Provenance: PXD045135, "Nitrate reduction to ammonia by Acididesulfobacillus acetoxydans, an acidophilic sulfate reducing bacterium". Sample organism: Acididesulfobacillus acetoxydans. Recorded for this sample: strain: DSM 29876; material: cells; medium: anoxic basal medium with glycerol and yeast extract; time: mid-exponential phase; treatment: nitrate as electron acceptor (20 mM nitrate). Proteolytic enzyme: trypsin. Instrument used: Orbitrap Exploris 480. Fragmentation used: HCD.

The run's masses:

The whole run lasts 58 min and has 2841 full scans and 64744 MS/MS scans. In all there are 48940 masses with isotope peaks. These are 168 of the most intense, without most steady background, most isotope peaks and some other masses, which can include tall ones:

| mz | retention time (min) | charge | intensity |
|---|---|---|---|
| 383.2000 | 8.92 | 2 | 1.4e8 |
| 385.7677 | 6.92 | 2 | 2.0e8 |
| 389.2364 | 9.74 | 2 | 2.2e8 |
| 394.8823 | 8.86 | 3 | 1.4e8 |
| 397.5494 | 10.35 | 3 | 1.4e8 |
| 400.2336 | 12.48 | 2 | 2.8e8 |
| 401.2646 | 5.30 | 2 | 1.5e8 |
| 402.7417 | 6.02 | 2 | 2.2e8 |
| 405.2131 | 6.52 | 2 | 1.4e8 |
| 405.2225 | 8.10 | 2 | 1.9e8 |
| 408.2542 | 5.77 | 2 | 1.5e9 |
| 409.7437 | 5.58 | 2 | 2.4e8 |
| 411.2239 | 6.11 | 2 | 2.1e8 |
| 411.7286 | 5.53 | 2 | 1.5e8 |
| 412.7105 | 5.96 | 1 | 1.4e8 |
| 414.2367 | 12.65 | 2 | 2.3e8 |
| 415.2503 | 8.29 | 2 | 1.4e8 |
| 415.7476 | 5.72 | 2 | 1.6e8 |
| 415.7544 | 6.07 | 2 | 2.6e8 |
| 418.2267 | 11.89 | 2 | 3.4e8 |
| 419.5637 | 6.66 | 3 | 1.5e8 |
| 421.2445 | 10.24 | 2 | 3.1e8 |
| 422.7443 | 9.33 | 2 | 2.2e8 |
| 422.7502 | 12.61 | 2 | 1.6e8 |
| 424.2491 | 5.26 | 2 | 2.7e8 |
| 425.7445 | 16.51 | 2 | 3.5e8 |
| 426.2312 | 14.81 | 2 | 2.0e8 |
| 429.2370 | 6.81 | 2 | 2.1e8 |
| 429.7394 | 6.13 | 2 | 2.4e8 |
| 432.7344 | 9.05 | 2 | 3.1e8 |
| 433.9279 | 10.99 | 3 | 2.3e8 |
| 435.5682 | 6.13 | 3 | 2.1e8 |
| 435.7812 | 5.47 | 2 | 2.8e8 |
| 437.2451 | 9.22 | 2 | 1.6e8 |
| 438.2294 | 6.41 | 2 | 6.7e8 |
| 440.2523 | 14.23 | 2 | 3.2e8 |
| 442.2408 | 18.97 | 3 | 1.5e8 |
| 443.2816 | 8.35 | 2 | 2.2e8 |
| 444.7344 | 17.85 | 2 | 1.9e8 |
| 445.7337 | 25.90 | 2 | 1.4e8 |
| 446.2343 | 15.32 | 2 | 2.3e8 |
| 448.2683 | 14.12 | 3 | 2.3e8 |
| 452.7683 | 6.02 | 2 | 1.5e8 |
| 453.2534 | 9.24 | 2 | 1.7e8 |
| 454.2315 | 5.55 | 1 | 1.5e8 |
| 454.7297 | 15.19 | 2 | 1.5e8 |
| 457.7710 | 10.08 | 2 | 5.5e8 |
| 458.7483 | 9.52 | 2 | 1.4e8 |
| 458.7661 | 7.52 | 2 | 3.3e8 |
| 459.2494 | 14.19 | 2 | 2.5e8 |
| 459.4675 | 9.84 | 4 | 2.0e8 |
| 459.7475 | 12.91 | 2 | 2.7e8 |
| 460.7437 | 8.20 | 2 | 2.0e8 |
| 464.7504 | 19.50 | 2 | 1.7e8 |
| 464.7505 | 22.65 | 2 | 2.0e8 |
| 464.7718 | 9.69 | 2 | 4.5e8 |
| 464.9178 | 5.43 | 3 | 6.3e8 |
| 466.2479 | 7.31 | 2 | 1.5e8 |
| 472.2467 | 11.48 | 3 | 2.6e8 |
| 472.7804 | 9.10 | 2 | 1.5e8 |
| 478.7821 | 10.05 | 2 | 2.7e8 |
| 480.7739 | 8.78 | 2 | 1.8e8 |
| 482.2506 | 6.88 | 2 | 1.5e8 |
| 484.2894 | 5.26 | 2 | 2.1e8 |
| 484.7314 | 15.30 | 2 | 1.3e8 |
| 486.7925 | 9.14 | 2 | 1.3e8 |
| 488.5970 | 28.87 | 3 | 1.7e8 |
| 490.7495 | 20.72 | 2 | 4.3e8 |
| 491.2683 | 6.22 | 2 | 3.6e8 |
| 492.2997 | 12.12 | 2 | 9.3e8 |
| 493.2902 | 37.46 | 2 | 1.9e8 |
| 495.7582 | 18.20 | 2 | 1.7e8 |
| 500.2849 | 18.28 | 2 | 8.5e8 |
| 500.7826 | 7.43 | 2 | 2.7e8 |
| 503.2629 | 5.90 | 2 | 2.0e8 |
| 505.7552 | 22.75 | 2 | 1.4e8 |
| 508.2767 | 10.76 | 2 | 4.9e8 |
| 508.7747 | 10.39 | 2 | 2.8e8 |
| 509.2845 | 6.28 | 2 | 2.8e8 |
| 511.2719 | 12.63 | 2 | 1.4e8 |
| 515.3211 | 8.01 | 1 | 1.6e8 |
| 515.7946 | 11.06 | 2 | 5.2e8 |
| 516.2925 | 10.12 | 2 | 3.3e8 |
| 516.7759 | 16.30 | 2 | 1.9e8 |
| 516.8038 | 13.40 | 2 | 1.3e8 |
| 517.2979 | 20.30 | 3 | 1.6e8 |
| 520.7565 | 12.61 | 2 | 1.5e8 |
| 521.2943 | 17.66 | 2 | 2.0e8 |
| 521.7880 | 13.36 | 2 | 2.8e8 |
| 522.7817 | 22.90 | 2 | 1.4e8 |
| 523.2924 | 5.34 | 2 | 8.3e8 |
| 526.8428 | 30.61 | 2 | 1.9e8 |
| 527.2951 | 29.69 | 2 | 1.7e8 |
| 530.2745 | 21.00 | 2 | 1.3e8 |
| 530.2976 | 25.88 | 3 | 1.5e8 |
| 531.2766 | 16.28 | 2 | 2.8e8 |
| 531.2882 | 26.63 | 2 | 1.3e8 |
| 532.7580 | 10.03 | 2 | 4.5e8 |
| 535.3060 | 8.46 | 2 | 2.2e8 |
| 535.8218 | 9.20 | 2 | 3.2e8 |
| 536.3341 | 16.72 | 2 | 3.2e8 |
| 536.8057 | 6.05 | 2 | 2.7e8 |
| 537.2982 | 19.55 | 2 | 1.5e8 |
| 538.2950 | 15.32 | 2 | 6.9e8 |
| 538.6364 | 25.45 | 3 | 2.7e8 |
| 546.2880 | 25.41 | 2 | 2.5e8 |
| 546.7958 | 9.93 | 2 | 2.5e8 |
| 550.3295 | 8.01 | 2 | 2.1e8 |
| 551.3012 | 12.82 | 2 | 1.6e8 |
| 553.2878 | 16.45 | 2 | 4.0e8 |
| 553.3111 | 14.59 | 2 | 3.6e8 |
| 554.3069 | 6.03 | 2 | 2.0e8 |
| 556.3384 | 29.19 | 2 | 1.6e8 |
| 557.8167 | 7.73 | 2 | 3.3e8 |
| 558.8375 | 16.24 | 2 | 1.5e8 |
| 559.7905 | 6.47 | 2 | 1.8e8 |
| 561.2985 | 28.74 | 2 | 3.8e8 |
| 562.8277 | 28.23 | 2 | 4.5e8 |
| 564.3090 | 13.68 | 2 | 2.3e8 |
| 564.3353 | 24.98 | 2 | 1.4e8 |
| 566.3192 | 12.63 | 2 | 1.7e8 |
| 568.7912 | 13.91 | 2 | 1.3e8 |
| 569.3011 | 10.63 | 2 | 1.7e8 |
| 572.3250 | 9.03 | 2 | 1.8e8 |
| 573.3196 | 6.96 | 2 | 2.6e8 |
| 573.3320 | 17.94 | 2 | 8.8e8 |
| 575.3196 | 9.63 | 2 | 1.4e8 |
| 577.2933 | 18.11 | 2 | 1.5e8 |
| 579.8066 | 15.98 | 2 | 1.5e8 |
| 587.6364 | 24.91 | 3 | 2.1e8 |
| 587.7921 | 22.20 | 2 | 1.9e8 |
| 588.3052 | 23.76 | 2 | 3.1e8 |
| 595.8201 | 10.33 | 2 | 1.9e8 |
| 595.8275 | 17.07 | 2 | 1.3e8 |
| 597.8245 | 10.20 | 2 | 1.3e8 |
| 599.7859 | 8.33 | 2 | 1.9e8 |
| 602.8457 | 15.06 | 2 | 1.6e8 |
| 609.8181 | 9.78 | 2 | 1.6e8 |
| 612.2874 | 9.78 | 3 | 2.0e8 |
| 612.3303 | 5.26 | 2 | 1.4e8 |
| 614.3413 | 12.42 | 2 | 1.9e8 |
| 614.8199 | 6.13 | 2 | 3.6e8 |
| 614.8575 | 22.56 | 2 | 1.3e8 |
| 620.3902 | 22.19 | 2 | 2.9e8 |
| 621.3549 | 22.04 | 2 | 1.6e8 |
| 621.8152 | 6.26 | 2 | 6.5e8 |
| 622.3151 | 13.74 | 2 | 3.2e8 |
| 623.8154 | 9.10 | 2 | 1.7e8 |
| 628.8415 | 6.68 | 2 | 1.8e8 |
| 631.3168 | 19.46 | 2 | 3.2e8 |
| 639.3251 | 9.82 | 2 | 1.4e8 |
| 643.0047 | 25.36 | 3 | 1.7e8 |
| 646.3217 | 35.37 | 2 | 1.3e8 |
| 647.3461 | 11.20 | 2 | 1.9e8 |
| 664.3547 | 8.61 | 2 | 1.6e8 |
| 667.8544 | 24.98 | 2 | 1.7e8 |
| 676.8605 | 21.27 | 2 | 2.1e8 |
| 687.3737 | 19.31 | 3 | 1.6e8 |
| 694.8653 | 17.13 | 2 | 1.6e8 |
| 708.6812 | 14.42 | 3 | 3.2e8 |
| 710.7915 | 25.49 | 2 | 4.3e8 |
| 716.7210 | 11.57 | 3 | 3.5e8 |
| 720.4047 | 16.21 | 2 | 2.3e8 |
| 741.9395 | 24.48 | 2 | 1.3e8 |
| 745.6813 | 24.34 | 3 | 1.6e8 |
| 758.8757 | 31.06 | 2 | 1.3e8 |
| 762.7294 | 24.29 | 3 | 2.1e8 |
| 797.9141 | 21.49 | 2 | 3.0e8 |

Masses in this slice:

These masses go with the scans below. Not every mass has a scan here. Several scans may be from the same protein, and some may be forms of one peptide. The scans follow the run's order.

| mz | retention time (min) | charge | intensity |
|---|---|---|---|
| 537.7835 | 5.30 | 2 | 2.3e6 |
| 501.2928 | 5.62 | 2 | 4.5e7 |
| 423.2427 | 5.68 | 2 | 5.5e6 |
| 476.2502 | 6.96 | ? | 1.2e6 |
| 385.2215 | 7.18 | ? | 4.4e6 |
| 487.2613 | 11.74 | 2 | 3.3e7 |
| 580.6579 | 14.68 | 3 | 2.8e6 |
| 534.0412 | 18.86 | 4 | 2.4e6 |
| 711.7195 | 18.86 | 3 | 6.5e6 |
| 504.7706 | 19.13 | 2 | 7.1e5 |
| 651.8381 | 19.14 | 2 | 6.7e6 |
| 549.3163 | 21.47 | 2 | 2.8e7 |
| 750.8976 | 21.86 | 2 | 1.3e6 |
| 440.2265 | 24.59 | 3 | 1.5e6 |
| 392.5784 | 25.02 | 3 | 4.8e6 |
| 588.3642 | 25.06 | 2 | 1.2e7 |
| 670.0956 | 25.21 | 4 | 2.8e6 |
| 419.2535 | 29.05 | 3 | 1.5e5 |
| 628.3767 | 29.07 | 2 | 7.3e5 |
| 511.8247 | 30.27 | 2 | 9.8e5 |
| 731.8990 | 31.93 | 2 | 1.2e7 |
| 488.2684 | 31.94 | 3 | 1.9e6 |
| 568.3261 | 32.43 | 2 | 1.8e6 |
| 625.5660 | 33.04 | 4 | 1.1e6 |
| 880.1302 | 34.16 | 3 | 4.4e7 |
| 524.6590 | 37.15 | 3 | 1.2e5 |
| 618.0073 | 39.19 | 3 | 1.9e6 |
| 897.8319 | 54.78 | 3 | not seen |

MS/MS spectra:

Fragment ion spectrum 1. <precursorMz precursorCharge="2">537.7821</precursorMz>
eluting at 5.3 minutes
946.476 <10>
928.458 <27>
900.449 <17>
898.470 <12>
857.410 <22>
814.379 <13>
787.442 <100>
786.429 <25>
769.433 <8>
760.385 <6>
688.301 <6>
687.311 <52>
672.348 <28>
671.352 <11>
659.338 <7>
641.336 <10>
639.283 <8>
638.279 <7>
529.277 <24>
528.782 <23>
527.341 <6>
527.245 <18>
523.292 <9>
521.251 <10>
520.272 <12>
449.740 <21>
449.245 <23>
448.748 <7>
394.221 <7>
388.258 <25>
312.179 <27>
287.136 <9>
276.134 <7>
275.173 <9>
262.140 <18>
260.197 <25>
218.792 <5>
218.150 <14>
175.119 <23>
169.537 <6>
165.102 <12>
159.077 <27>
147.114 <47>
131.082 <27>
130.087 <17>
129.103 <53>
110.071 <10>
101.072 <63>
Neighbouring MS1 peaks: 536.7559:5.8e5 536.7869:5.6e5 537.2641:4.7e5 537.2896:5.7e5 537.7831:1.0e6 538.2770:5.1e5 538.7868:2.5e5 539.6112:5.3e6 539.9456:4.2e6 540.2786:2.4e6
Matches:
- TGRAEGDLGAK [99%]
Peak identities:
- 129.103: y1-H2O
- 687.311: b7
- 147.114: y1
- 159.077: b2
- 928.458: b10
- 131.082: a2
- 388.258: y4
- 529.277: precursor-NH3++
- 528.782: precursor-H2O++
- 857.410: b9
- 449.740: y9-H2O++
- 130.087: y1-NH3
- 218.150: y2
- 898.470: y9-H2O
- 671.352: y7-H2O
- 275.173: y3
- 760.385: y8

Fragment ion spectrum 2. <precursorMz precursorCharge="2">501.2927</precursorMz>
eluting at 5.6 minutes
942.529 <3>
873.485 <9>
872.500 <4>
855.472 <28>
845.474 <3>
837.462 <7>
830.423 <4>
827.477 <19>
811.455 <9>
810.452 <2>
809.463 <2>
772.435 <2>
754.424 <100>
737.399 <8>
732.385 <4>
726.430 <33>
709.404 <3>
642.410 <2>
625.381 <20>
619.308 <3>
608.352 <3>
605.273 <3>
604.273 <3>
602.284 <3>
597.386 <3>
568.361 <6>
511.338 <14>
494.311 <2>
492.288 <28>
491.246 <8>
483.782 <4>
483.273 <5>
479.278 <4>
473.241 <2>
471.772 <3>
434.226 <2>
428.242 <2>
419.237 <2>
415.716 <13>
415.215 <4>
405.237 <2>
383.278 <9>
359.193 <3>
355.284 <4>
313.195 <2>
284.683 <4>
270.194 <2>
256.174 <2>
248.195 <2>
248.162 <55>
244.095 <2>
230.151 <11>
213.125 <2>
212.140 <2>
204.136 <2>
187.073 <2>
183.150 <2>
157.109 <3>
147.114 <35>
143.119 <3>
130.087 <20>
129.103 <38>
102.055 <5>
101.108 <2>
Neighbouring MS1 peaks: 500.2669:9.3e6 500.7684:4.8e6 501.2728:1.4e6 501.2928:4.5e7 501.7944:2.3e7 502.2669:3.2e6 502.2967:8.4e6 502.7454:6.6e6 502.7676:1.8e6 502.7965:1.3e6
Matches:
- RLIQGGETK [99%]
Peak identities:
- 754.424: b7
- 248.162: y2
- 129.103: y1-H2O
- 147.114: y1
- 726.430: a7
- 855.472: b8
- 492.288: precursor-H2O++
- 130.087: y1-NH3
- 625.381: b6
- 827.477: a8
- 511.338: b4
- 230.151: y2-H2O
- 383.278: b3
- 491.246: y5
- 737.399: b7-NH3
- 837.462: b8-H2O
- 568.361: b5
- 102.055: Imm-E
- 284.683: b5++
- 355.284: a3
- 845.474: y8
- 619.308: y6
- 602.284: y6-NH3
- 608.352: b6-NH3
- 597.386: a6
- 359.193: y3-H2O
- 270.194: b2
- 419.237: b8-H2O++
- 101.108: Imm-K
- 434.226: y4
- 428.242: b8++
- 313.195: b6++
- 244.095: int. GGE
- 256.174: b4++
- 473.241: y5-H2O
- 187.073: int. GE
- 494.311: b4-NH3

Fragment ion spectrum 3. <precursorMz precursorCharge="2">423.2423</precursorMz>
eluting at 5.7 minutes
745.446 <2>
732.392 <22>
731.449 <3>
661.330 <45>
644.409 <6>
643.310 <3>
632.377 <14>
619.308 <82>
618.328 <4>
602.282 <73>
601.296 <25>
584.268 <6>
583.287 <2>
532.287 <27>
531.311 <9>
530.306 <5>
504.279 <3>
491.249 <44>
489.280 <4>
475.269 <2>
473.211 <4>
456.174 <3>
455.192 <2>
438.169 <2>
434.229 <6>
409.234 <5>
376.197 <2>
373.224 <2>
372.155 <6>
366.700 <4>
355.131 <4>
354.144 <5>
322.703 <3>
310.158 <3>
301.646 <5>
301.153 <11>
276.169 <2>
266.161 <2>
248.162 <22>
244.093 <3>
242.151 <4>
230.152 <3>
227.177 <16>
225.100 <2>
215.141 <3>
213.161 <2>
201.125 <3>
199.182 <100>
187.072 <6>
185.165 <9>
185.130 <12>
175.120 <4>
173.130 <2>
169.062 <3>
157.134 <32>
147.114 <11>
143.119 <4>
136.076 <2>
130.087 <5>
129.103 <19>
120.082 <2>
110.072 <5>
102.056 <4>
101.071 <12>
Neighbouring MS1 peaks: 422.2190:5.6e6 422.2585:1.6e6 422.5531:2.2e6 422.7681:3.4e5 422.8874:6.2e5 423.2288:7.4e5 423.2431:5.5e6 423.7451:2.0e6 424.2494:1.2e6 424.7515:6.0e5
Against scan 2, this peptide measures about 156.10 Da lighter. The peaks in common include scan 2's y1, y2, y4, y5 and y6. Shifted by that mass: scan 2's b3 to 227.177 (b2 here).
Matches:
- LIQGGETK [99%]
Peak identities:
- 199.182: a2
- 619.308: y6
- 602.282: y6-NH3
- 491.249: y5
- 601.296: y6-H2O
- 248.162: y2
- 732.392: y7
- 129.103: y1-H2O
- 227.177: b2
- 101.071: Imm-Q
- 301.153: y6-H2O++
- 147.114: y1
- 434.229: y4
- 372.155: int. QGGE
- 187.072: int. GE
- 301.646: y6-NH3++
- 130.087: y1-NH3
- 102.056: Imm-E
- 366.700: y7++
- 242.151: int. IQ
- 230.152: y2-H2O
- 310.158: y6++
- 244.093: int. GGE
- 169.062: int. GE-H2O

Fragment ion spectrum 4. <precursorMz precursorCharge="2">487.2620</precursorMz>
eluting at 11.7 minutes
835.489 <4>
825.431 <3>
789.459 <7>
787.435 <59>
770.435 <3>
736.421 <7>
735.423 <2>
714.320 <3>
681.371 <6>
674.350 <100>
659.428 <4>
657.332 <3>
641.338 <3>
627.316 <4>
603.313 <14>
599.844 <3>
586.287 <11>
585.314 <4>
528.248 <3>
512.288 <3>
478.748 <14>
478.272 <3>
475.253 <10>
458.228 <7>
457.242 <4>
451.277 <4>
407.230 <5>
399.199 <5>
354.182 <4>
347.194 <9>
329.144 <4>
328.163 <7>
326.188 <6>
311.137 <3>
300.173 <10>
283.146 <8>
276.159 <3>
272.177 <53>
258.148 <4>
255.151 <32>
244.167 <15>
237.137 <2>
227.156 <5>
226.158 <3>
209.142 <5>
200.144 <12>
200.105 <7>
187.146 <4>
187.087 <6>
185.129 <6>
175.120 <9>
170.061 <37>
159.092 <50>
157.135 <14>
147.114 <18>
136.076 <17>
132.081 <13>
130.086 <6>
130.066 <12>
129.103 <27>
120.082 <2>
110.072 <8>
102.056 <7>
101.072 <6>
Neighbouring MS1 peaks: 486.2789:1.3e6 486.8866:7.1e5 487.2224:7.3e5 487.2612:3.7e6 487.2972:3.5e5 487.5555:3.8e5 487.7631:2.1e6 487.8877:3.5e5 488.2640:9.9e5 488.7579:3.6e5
Matches:
- WLAQQAEK [99%]
Peak identities:
- 674.350: y6
- 787.435: y7
- 272.177: a2
- 159.092: Imm-W
- 129.103: y1-H2O
- 147.114: y1
- 157.135: int. LA-CO
- 603.313: y5
- 478.748: precursor-NH3++
- 586.287: y5-NH3
- 300.173: b2
- 475.253: y4
- 347.194: y3
- 200.105: int. AQ
- 102.056: Imm-E
- 328.163: int. AQQ
- 458.228: y4-NH3
- 130.086: y1-NH3
- 101.072: Imm-Q
- 185.129: int. LA
- 399.199: int. AQQA
- 258.148: y2-H2O
- 457.242: y4-H2O
- 276.159: y2

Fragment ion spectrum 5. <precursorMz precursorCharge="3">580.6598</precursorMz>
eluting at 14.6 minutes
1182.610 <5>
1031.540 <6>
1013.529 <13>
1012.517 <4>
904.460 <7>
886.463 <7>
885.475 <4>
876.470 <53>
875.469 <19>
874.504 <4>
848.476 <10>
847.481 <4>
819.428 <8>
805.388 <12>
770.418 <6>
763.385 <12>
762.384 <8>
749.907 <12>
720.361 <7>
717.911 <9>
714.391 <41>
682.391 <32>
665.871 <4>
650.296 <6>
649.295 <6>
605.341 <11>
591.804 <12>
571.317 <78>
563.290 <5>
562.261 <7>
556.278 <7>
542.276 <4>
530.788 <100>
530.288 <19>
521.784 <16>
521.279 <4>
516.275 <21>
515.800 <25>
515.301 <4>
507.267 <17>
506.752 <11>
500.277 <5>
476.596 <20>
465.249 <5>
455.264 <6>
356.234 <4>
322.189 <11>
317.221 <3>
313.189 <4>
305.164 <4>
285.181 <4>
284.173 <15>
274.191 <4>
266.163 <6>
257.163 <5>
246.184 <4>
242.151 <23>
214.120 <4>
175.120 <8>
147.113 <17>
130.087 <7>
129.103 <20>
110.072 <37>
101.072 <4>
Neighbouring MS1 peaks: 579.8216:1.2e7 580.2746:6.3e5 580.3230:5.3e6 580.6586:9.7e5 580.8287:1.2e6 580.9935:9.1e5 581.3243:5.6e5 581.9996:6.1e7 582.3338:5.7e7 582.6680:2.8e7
Matches:
- AGLAPQM(ox)RPDTVAVAVK [90%]
Peak identities:
- 714.391: y13++
- 682.391: y13-CH4SO++
- 242.151: b3
- 129.103: y1-H2O
- 147.113: y1
- 749.907: y14++
- 717.911: y14-CH4SO++
- 130.087: y1-NH3
- 500.277: y14+++
- 313.189: b4
- 665.871: y12++
- 246.184: y2
- 101.072: a2
- 521.279: b6-NH3
- 317.221: y3

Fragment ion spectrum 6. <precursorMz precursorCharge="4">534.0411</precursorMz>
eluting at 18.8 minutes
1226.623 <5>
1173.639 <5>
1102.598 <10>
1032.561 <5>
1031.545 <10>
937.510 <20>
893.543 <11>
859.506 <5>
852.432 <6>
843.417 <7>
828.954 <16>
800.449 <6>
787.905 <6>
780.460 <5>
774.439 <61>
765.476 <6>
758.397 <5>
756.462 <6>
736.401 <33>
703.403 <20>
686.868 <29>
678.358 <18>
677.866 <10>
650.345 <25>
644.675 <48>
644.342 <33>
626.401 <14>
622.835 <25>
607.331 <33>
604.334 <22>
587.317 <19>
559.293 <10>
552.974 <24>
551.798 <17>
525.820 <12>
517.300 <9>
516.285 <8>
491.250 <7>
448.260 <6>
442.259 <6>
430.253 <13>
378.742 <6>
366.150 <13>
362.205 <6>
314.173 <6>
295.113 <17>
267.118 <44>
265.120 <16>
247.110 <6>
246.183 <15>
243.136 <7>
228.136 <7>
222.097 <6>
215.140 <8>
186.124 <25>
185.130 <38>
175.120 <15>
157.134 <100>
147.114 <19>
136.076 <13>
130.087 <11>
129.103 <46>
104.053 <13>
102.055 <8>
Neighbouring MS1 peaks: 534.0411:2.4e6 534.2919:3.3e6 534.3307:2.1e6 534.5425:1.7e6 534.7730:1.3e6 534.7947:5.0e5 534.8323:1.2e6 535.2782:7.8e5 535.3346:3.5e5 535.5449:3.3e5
Matches:
- ALEYGKVQAAAGDTVRQEVK [99%]
Peak identities:
- 157.134: a2
- 129.103: y1-H2O
- 185.130: b2
- 736.401: y14++
- 644.342: b6-H2O
- 607.331: y17+++
- 686.868: y13++
- 650.345: y18+++
- 186.124: int. GK
- 622.835: y12++
- 552.974: y16+++
- 147.114: y1
- 587.317: y11++
- 678.358: y13-NH3++
- 551.798: b11++
- 828.954: y16++
- 246.183: y2
- 136.076: Imm-Y
- 430.253: y7++
- 130.087: y1-NH3
- 677.866: y13-H2O++
- 1102.598: b11
- 1031.545: b10
- 516.285: b10++
- 102.055: Imm-E
- 215.140: int. LE-CO
- 243.136: int. LE
- 228.136: int. VQ
- 314.173: b3
- 448.260: int. YGKV
- 800.449: y15++
- 859.506: y7
- 1173.639: y11
Apparently also in the isolation window: MYAVIETGGK (2+, m/z 534.77): b2 295.113, y4 362.205, b3 366.150, y5 491.250, y6 604.334, y7 703.403, y8 774.439, y9 937.510

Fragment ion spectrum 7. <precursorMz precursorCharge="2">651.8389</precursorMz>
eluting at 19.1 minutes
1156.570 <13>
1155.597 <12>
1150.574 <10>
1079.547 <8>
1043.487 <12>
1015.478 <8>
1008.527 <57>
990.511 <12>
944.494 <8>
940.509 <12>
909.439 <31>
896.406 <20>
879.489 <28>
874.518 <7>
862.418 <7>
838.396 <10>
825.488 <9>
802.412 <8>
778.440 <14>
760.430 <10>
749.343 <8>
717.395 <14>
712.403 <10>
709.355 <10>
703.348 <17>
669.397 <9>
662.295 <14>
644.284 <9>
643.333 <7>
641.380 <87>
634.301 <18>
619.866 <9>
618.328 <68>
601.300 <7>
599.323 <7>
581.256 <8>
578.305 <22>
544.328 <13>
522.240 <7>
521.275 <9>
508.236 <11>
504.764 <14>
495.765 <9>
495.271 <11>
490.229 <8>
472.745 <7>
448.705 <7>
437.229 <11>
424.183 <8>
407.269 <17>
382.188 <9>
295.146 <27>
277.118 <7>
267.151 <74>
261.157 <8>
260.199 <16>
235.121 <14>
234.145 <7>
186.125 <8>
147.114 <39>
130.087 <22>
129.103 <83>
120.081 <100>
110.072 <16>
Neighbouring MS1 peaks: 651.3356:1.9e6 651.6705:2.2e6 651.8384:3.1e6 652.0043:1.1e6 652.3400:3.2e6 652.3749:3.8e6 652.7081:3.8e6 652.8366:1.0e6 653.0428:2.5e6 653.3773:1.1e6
Matches:
- FFETHPHFLK [99%]
Peak identities:
- 120.081: Imm-F
- 641.380: y5
- 129.103: y1-H2O
- 267.151: a2
- 1008.527: y8
- 147.114: y1
- 879.489: y7
- 295.146: b2
- 578.305: y9++
- 130.087: y1-NH3
- 896.406: b7
- 634.301: a5
- 407.269: y3
- 110.072: Imm-H
- 260.199: y2
- 662.295: b5
- 235.121: int. HP
- 778.440: y6
- 504.764: y8++
- 544.328: y4
- 1156.570: b9
- 1043.487: b8
- 1155.597: y9
- 990.511: y8-H2O
- 495.271: int. PHFL
- 382.188: int. PHF
- 644.284: b5-H2O
- 495.765: y8-H2O++
- 1015.478: a8
- 424.183: b3
- 448.705: b7++
- 277.118: int. FE
- 522.240: b8++
- 643.333: precursor-NH3++
Apparently also in the isolation window: M(ox)NKAELVAAVAEKTDMSK (3+, m/z 651.33): y2 234.145, b6 703.348, y6 709.355, b7 802.412, y7 838.396, y8 909.439, b9 944.494, y10 1079.547

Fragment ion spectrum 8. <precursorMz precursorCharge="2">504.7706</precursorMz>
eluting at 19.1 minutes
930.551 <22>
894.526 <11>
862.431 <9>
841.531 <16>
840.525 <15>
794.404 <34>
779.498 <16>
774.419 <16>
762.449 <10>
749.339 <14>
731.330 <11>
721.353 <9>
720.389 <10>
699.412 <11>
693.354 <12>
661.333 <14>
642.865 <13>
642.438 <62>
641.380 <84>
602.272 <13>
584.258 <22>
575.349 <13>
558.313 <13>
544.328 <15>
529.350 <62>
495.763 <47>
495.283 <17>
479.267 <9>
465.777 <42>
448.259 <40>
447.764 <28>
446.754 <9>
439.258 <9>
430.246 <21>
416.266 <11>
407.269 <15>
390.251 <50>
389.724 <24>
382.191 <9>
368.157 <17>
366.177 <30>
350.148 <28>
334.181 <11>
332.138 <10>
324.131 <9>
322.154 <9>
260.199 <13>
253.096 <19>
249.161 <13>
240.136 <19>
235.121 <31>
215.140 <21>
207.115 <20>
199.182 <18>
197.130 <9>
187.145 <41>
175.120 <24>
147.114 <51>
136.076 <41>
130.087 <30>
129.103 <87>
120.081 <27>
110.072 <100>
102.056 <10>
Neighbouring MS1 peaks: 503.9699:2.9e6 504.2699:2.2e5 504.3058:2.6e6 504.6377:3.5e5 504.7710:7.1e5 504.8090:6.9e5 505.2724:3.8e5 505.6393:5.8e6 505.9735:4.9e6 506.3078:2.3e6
Relative to scan 7, the neutral mass is about 294.14 Da lighter. Recurring here: scan 7's y1, y2, y3, y4 and y5. Shifted by that mass: that scan's b5 to 368.157 (b3 here), b7 to 602.272 (b5 here), b8 to 749.339 (b6 here), b9 to 862.431 (b7 here).
Matches:
- ETHPHFLK [99%]
Peak identities:
- 110.072: Imm-H
- 129.103: y1-H2O
- 641.380: y5
- 147.114: y1
- 495.763: precursor-H2O++
- 130.087: y1-NH3
- 350.148: b3-H2O
- 120.081: Imm-F
- 389.724: y6++
- 584.258: b5-H2O
- 368.157: b3
- 407.269: y3
- 544.328: y4
- 749.339: b6
- 602.272: b5
- 260.199: y2
- 731.330: b6-H2O
- 102.056: a1
- 382.191: int. PHF
- 862.431: b7

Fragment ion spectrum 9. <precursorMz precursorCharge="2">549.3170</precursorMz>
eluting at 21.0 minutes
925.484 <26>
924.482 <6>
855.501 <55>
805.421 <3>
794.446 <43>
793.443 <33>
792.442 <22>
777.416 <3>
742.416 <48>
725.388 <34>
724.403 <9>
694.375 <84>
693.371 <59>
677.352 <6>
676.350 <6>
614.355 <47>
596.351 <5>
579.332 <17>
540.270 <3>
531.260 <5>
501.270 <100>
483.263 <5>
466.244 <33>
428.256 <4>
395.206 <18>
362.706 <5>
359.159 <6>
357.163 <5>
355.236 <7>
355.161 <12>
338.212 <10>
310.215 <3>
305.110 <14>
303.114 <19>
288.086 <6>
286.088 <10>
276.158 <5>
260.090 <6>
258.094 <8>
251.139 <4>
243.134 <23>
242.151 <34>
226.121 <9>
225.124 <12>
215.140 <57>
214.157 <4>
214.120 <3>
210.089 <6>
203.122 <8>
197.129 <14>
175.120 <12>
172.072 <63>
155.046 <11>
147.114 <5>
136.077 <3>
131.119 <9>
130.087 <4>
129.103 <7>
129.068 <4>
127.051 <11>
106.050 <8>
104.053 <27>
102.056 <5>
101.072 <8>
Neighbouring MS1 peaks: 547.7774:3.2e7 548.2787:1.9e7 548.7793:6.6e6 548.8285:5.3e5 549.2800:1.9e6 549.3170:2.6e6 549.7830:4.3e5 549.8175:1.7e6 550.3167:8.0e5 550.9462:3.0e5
Matches:
- EIIQLPQEK [99%]
Peak identities:
- 501.270: y4
- 215.140: a2
- 855.501: y7
- 742.416: y6
- 614.355: y5
- 725.388: y6-NH3
- 243.134: b2
- 225.124: b2-H2O
- 355.161: int. PQE
- 338.212: b3-H2O
- 724.403: y6-H2O
- 101.072: Imm-Q
- 355.236: int. IIQ
- 129.103: y1-H2O
- 596.351: y5-H2O
- 147.114: y1
- 362.706: y6-H2O++
- 276.158: y2
- 483.263: y4-H2O
- 102.056: a1
- 130.087: y1-NH3
- 428.256: y7++
- 251.139: y4++
Apparently also in the isolation window: GNMVNLAGYR (2+, m/z 547.78): b2 172.072, y1 175.120, b3 303.114, y3 395.206, y4 466.244, y5 579.332, y6 693.371, y7 792.442

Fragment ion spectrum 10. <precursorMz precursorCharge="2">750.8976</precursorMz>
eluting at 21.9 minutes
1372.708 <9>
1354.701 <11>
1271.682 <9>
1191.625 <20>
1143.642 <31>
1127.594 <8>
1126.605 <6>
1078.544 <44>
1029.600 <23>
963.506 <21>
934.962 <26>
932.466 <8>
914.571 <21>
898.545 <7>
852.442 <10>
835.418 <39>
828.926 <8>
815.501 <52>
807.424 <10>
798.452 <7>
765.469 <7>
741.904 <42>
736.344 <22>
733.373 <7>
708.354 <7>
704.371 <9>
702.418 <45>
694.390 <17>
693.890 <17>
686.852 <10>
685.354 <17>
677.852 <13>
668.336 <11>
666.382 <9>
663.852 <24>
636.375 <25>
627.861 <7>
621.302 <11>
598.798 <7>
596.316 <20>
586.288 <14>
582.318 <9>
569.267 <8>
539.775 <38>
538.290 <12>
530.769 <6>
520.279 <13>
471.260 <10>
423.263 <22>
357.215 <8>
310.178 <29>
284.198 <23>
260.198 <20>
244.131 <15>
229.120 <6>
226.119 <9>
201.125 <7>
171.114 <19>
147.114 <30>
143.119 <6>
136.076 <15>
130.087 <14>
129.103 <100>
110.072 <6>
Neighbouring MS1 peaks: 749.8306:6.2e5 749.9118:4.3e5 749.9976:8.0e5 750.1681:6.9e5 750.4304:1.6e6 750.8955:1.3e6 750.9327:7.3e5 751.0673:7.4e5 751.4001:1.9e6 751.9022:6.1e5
Matches:
- MRDSFVVKDLYK [98%]
Peak identities:
- 129.103: y1-H2O
- 1078.544: b9
- 741.904: precursor-H2O++
- 835.418: b7
- 539.775: b9++
- 147.114: y1
- 310.178: y2
- 423.263: y3
- 736.344: b6
- 963.506: b8
- 596.316: b10++
- 1191.625: b10
- 136.076: Imm-Y
- 130.087: y1-NH3
- 677.852: b11++
- 520.279: y4-H2O
- 538.290: y4
- 1354.701: b11
- 807.424: a7
- 666.382: y5
- 708.354: a6
- 530.769: b9-H2O++
Apparently also in the isolation window: IDKNDVLGGQSILK (2+, m/z 750.43): b2 229.120, y2 260.198, b3 357.215, b4 471.260, b5 586.288, b6 685.354, y7 702.418, y8 815.501, y9 914.571, y10 1029.600, y11 1143.642

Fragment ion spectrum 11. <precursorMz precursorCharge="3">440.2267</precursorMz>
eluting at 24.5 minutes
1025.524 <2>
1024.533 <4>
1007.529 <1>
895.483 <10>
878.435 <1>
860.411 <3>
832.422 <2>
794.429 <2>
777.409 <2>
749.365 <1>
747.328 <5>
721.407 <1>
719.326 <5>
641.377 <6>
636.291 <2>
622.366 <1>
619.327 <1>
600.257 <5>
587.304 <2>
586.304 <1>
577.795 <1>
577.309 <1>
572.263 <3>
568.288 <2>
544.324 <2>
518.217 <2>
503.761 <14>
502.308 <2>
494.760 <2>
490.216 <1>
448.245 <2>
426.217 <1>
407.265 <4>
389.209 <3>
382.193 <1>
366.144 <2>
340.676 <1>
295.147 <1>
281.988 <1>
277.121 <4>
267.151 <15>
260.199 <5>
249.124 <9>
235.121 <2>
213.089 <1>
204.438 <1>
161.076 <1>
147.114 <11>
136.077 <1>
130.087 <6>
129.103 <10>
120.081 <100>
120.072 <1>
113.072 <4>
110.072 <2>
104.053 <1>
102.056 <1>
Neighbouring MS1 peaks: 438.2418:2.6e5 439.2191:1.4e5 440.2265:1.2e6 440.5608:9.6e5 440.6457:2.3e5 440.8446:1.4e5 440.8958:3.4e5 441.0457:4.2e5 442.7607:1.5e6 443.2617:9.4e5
Against scan 7, this peptide measures about 16.00 Da heavier. The peaks in common include scan 7's b2, y1, y2, y3, y4 and y5. Moved by the same mass, divided by the ion's charge: scan 7's y6 to 794.429, y7 to 895.483, y8 to 1024.533, y9++ to 586.304.
Matches:
- FFETH(ox)PHFLK [75%]
Peak identities:
- 120.081: Imm-F
- 267.151: a2
- 503.761: y8-H2O++
- 147.114: y1
- 129.103: y1-H2O
- 895.483: y7
- 249.124: int. FE-CO
- 641.377: y5
- 130.087: y1-NH3
- 260.199: y2
- 407.265: y3
- 1024.533: y8
- 277.121: int. FE
- 389.209: y6-NH3++
- 794.429: y6
- 448.245: y7++
- 777.409: y6-NH3
- 110.072: Imm-H
- 235.121: int. PH
- 544.324: y4
- 295.147: b2
- 102.056: Imm-E
- 586.304: y9++
- 382.193: int. PHF
- 577.795: y9-NH3++
- 878.435: y7-NH3

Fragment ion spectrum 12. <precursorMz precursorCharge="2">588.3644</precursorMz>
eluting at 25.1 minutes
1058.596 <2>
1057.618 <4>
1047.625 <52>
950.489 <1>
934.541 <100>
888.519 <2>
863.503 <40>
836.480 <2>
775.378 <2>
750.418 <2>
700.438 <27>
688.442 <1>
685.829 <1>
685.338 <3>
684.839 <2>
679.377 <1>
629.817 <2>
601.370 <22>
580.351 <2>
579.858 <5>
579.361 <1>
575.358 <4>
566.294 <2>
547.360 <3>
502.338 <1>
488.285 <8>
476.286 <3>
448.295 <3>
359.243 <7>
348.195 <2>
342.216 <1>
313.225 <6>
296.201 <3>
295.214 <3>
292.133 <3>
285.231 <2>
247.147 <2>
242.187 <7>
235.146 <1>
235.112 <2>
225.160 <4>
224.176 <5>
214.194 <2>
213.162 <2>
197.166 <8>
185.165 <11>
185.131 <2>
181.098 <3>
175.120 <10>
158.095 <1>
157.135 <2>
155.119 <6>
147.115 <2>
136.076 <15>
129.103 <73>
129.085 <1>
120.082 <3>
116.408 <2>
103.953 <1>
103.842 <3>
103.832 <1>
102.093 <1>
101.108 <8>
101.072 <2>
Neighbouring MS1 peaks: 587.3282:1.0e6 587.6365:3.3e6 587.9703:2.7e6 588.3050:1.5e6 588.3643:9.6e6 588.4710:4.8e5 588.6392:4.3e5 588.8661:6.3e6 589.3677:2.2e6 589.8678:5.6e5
Matches:
- KLAYVLEAIR [99%]
Peak identities:
- 934.541: y8
- 1047.625: y9
- 863.503: y7
- 700.438: y6
- 601.370: y5
- 136.076: Imm-Y
- 185.165: int. VL-CO
- 175.120: y1
- 101.108: a1
- 488.285: y4
- 242.187: b2
- 359.243: y3
- 313.225: b3
- 224.176: b2-H2O
- 225.160: b2-NH3
- 575.358: b5
- 547.360: a5
- 476.286: b4
- 295.214: b3-H2O
- 448.295: a4
- 296.201: b3-NH3
- 213.162: int. VL
- 157.135: int. LA-CO
- 348.195: int. LAY
- 185.131: int. LA
- 285.231: a3
- 888.519: b8
- 214.194: a2
- 579.361: precursor-H2O++
- 688.442: b6
- 342.216: y3-NH3
- 158.095: y1-NH3

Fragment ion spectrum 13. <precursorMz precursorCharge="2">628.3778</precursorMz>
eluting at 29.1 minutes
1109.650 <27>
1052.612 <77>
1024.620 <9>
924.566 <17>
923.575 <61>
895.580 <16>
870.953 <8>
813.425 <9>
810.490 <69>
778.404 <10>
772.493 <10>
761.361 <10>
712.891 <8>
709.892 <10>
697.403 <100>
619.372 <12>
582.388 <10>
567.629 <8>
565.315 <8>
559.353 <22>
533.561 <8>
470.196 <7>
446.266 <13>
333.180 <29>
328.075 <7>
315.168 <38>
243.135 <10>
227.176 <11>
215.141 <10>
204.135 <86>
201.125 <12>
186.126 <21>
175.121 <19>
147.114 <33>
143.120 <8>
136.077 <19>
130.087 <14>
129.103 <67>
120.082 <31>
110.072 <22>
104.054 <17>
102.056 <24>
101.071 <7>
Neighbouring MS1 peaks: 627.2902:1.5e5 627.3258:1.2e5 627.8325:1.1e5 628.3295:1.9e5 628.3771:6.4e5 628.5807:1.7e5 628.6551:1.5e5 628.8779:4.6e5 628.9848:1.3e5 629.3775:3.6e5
Matches:
- LRNVVDILEGK [99%]
Peak identities:
- 697.403: b6
- 204.135: y2
- 1052.612: b9
- 810.490: b7
- 129.103: y1-H2O
- 923.575: b8
- 315.168: y3-H2O
- 147.114: y1
- 333.180: y3
- 1109.650: b10
- 102.056: Imm-E
- 559.353: y5
- 186.126: y2-H2O
- 895.580: a8
- 130.087: y1-NH3
- 446.266: y4
- 619.372: precursor-H2O++
- 227.176: int. IL
- 582.388: b5
- 215.141: int. LE-CO
- 243.135: int. LE
- 1024.620: a9

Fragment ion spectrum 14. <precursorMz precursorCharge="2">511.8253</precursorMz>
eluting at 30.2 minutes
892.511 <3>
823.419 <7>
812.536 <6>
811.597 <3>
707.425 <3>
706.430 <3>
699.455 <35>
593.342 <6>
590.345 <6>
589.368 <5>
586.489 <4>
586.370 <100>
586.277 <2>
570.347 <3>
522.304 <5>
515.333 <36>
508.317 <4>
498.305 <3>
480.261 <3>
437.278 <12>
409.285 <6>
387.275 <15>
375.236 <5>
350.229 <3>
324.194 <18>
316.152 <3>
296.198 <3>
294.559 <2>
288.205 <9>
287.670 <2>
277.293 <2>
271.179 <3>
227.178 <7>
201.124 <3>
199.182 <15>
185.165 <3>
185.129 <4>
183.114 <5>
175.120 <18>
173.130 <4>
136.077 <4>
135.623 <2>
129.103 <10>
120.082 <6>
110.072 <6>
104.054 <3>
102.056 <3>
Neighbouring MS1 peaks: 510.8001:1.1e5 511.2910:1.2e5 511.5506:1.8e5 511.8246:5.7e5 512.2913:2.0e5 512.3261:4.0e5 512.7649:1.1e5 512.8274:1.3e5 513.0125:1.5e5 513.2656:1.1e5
Matches:
- (pyro)-EVLLAQVLR [75%]
Peak identities:
- 586.370: y5
- 515.333: y4
- 699.455: y6
- 175.120: y1
- 324.194: b3
- 199.182: int. LL-CO
- 387.275: y3
- 437.278: b4
- 288.205: y2
- 227.178: int. LL
- 812.536: y7
- 409.285: a4
- 183.114: a2
- 508.317: b5
- 185.129: int. LA
- 498.305: y4-NH3
- 102.056: Imm-E
- 296.198: a3
- 350.229: y6++
- 271.179: y2-NH3

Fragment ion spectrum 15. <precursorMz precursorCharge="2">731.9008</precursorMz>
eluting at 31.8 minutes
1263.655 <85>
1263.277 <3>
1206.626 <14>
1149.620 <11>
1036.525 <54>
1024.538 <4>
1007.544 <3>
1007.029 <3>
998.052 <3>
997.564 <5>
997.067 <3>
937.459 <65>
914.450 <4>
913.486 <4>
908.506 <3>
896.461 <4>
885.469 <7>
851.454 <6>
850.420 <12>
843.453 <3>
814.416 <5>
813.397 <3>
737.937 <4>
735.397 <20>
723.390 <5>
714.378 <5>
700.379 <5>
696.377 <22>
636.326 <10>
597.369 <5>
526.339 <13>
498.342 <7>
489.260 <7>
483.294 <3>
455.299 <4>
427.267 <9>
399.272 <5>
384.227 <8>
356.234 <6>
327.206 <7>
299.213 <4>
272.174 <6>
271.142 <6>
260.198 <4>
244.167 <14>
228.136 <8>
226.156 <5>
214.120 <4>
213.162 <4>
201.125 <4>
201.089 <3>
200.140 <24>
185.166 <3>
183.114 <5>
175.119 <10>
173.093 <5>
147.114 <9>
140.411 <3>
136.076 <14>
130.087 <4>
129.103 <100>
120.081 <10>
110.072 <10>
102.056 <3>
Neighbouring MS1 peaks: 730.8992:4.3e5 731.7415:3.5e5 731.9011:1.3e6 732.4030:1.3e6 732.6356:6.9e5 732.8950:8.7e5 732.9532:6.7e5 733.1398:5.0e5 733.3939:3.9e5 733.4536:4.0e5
Matches:
- AKGGLVSDVFGAWR [99%]
Peak identities:
- 1263.655: y12
- 937.459: y8
- 1036.525: y9
- 200.140: b2
- 696.377: y13++
- 735.397: y6
- 1206.626: y11
- 526.339: b6
- 850.420: y7
- 1149.620: y10
- 175.119: y1
- 636.326: y5
- 120.081: Imm-F
- 427.267: b5
- 228.136: int. GGL
- 489.260: y4
- 327.206: int. GGLV
- 498.342: a6
- 356.234: int. KGGL
- 723.390: precursor-NH3++
- 183.114: b2-NH3
- 399.272: a5
- 213.162: int. LV
- 185.166: int. LV-CO

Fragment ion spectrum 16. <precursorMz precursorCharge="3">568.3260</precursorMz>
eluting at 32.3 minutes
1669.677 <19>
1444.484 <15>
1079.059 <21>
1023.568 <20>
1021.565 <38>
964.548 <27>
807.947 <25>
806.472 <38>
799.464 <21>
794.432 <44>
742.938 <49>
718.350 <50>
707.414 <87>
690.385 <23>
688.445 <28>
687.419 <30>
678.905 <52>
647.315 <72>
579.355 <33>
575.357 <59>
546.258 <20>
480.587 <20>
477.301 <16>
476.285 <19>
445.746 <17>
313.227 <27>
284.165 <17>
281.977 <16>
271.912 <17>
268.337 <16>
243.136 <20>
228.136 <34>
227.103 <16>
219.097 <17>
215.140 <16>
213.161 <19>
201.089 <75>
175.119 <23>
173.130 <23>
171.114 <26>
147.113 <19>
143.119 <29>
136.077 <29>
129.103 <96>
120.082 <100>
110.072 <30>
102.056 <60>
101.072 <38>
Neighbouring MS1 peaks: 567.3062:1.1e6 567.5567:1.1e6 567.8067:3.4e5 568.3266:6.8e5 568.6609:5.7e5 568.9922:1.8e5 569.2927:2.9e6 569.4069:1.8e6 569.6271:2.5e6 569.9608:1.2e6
Against scan 12, the neutral mass is about 527.24 Da heavier. Recurring here: that scan's b3, b4, b5 and b6.
Matches:
- KLAYVLEAIRQAQEA [99%]
Peak identities:
- 201.089: y2-H2O
- 102.056: Imm-E
- 575.357: b5
- 678.905: b12++
- 742.938: b13++
- 101.072: Imm-Q
- 579.355: b10++
- 136.077: Imm-Y
- 688.445: b6
- 313.227: b3
- 799.464: b7-H2O
- 546.258: y5
- 476.285: b4
- 219.097: y2

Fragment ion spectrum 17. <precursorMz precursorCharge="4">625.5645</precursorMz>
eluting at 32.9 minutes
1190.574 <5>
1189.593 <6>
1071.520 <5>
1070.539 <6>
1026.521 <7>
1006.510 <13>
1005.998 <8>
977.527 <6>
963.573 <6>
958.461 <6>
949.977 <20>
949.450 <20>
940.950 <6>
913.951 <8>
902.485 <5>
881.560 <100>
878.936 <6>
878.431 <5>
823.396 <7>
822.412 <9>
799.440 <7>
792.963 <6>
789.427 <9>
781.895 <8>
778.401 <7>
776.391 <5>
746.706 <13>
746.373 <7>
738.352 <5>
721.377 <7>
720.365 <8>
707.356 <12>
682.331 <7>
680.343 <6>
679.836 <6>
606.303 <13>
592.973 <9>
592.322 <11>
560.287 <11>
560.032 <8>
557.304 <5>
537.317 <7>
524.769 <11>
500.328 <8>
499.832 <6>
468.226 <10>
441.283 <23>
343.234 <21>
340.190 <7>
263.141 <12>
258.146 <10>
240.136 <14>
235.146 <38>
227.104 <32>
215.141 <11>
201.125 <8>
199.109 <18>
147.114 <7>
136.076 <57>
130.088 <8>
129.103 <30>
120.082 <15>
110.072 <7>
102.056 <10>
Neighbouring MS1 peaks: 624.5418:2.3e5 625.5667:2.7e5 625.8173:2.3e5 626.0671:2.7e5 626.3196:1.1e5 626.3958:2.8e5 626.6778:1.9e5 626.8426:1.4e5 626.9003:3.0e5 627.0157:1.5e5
Matches:
- VYPEIAANAMHLYFTADETSKK [99%]
Peak identities:
- 136.076: Imm-Y
- 235.146: a2
- 129.103: y1-H2O
- 949.450: y17++
- 120.082: Imm-F
- 746.706: y20+++ M+1
- 263.141: b2
- 707.356: y6
- 592.322: y5
- 560.287: y20++++ M+1
- 102.056: Imm-E
- 913.951: y16++
- 560.032: y20++++
- 130.088: y1-NH3
- 720.365: y12++
- 1005.998: y18++
- 1026.521: y9
- 778.401: y7
- 340.190: int. PEI
- 110.072: Imm-H
- 147.114: y1
- 746.373: y20+++
- 878.936: y15++ M+1
- 1189.593: y10
- 940.950: y17-NH3++
- 1070.539: y19++
- 878.431: y15++

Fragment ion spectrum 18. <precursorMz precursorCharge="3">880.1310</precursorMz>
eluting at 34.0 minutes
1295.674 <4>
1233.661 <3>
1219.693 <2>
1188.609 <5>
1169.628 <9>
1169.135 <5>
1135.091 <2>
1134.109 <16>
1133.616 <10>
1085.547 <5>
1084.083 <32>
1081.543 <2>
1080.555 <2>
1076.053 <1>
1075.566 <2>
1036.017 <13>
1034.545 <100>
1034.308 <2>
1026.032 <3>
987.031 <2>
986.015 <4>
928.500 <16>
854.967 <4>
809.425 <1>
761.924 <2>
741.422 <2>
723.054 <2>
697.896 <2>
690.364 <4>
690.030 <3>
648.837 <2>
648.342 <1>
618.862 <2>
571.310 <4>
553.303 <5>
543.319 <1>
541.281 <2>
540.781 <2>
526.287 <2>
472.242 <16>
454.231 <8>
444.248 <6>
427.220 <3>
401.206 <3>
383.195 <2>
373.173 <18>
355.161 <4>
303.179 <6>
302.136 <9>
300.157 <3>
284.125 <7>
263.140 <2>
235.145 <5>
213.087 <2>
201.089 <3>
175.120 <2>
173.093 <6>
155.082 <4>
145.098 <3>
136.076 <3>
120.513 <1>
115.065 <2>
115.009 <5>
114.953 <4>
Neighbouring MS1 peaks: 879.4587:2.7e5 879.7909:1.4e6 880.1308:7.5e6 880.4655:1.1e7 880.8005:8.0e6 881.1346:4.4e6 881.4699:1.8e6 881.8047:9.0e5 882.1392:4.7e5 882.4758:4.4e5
Matches:
- ATEAVVPDFWQSAPLERPVIEQR [99%]
Peak identities:
- 1034.545: y17++
- 1084.083: y18++
- 373.173: b4
- 472.242: b5
- 1134.109: y19++ M+1
- 928.500: y15++
- 1133.616: y19++
- 1169.628: y20++ M+1
- 302.136: b3
- 454.231: b5-H2O
- 284.125: b3-H2O
- 173.093: b2
- 444.248: a5
- 303.179: y2
- 1169.135: y20++
- 553.303: b6-H2O
- 571.310: b6
- 854.967: y14++
- 986.015: y16++
- 155.082: b2-H2O
- 355.161: b4-H2O
- 201.089: int. EA
- 1026.032: y17-NH3++
- 401.206: int. TEAV
- 1233.661: y21++
- 145.098: a2
- 300.157: int. EAV
- 761.924: y13++
- 697.896: y12++
- 618.862: y10++
- 175.120: y1
- 1219.693: y10-NH3
- 213.087: int. PD
- 1075.566: y18-NH3++
- 741.422: y6
- 543.319: a6

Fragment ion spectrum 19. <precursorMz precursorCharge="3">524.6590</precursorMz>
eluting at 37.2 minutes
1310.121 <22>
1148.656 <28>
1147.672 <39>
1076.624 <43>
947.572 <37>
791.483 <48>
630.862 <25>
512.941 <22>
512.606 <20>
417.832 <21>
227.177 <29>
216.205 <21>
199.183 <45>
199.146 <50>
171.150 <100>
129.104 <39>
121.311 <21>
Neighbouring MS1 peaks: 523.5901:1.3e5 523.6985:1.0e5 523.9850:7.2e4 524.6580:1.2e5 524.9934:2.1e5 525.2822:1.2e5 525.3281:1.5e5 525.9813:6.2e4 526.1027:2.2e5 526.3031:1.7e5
Matches:
- VVILAEGVNAFIAKK [90%]
Peak identities:
- 171.150: a2
- 199.146: b2
- 791.483: y7
- 199.183: int. IL-CO
- 1076.624: y10
- 129.104: y1-H2O
- 1147.672: y11
- 947.572: y9
- 227.177: int. IL
- 630.862: y12++

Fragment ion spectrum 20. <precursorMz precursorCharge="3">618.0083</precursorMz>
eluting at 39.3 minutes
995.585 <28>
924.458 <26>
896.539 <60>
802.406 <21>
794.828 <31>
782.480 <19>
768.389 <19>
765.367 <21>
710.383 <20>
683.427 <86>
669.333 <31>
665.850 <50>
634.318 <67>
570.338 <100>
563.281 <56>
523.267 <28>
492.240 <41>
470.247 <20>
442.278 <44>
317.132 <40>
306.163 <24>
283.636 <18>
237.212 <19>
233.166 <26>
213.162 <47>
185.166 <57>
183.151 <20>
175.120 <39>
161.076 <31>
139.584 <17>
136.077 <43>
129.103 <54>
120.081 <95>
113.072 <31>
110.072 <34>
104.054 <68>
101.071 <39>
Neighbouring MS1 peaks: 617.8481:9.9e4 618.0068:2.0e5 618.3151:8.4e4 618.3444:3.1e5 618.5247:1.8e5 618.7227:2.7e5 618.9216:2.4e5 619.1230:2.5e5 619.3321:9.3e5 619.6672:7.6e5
Matches:
- GMQAPLAGMVNVLQGPIR [99%]
Peak identities:
- 570.338: y5
- 683.427: y6
- 104.054: Imm-M
- 896.539: y8
- 442.278: y4
- 317.132: b3
- 101.071: Imm-Q
- 175.120: y1
- 669.333: b7
- 161.076: a2
- 995.585: y9
- 470.247: int. PLAGM
- 782.480: y7

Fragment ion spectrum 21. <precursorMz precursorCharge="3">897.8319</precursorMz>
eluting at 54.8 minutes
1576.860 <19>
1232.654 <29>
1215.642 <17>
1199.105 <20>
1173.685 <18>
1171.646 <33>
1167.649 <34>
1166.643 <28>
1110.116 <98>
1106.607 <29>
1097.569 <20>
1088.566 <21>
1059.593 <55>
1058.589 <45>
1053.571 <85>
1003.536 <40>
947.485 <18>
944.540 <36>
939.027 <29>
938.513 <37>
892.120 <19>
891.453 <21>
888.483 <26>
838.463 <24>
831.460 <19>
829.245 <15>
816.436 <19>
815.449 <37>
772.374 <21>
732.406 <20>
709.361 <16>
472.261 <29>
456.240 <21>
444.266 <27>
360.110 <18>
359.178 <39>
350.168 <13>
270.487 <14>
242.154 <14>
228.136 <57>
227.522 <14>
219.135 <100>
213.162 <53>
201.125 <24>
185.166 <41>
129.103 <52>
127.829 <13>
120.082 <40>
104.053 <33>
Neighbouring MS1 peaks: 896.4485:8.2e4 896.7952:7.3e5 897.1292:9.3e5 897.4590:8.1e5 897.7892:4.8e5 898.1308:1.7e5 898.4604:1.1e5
Matches:
- AGVMIITETVVEDLLYKGDNVVGVR isolated at M+1 [90%]
Peak identities:
- 1110.116: y20++
- 1053.571: y19++
- 228.136: b3
- 359.178: b4
- 815.449: b8
- 938.513: b17++
- 1171.646: b22-H2O++
- 104.053: Imm-M
- 1106.607: y10
- 472.261: b5
- 1166.643: y21++
- 444.266: a5
- 838.463: y15++
- 1088.566: y10-H2O
- 1576.860: y14

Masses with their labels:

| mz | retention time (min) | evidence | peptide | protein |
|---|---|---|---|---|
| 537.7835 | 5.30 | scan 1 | TGRAEGDLGAK | Protein FixC (A0A8S0VXG4) |
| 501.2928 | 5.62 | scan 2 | RLIQGGETK | Protein FixC (A0A8S0VXG4) |
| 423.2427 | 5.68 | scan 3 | LIQGGETK | Protein FixC (A0A8S0VXG4) |
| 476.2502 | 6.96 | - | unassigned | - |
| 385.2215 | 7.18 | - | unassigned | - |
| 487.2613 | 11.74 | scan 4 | WLAQQAEK | Protein FixC (A0A8S0VXG4) |
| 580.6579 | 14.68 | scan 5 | AGLAPQM(ox)RPDTVAVAVK | Protein FixC (A0A8S0VXG4) |
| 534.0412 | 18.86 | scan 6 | ALEYGKVQAAAGDTVRQEVK | Nucleotide-binding protein DEACI_0378 (A0A8S0VY17) |
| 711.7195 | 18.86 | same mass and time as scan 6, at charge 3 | ALEYGKVQAAAGDTVRQEVK | Nucleotide-binding protein DEACI_0378 (A0A8S0VY17) |
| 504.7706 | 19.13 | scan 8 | ETHPHFLK | Protein FixC (A0A8S0VXG4) |
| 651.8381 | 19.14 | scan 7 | FFETHPHFLK | Protein FixC (A0A8S0VXG4) |
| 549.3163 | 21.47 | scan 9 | EIIQLPQEK | Protein FixC (A0A8S0VXG4) |
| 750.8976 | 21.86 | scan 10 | MRDSFVVKDLYK | Protein FixC (A0A8S0VXG4) |
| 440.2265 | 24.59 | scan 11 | FFETH(ox)PHFLK (uncertain) | Protein FixC (A0A8S0VXG4), if the peptide is right |
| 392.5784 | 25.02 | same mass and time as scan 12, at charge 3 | KLAYVLEAIR | rplJ |
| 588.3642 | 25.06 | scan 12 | KLAYVLEAIR | rplJ |
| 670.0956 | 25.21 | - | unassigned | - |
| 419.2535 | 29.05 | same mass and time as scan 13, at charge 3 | LRNVVDILEGK | Nucleotide-binding protein DEACI_0378 (A0A8S0VY17) |
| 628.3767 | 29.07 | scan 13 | LRNVVDILEGK | Nucleotide-binding protein DEACI_0378 (A0A8S0VY17) |
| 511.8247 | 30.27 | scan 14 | (pyro)-EVLLAQVLR (uncertain) | rplJ, if the peptide is right |
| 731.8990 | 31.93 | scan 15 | AKGGLVSDVFGAWR | Protein FixC (A0A8S0VXG4) |
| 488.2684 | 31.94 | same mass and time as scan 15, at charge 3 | AKGGLVSDVFGAWR | Protein FixC (A0A8S0VXG4) |
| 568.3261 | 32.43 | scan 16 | KLAYVLEAIRQAQEA | rplJ |
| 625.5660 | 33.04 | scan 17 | VYPEIAANAMHLYFTADETSKK | Protein FixC (A0A8S0VXG4) |
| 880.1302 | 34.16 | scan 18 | ATEAVVPDFWQSAPLERPVIEQR | Protein FixC (A0A8S0VXG4) |
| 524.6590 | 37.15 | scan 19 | VVILAEGVNAFIAKK | Protein FixC (A0A8S0VXG4) |
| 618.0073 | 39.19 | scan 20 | GMQAPLAGMVNVLQGPIR | rplJ |
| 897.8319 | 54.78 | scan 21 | AGVMIITETVVEDLLYKGDNVVGVR isolated at M+1 | Protein FixC (A0A8S0VXG4) |

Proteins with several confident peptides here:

- Scans 1, 2, 3, 4, 5, 7, 8, 9, 10, 15, 17, 18, 19 and 21: 14 peptides of Protein FixC (DEACI_2543, A0A8S0VXG4). These scans cover residues 52-74, 111-195, 266-274, 350-361, 368-399 and 414-427 of its 431 residues. Scan 11 may belong here too.
- Scans 6 and 13: 2 peptides of Nucleotide-binding protein DEACI_0378 (DEACI_0378, A0A8S0VY17). These scans cover residues 59-69 and 79-98 of its 163 residues.
- Scans 12, 16 and 20: 3 peptides of Large ribosomal subunit protein uL10 (rplJ, A0A8S0WWA0). These scans cover residues 140-172 of its 172 residues. Scan 14 may belong here too.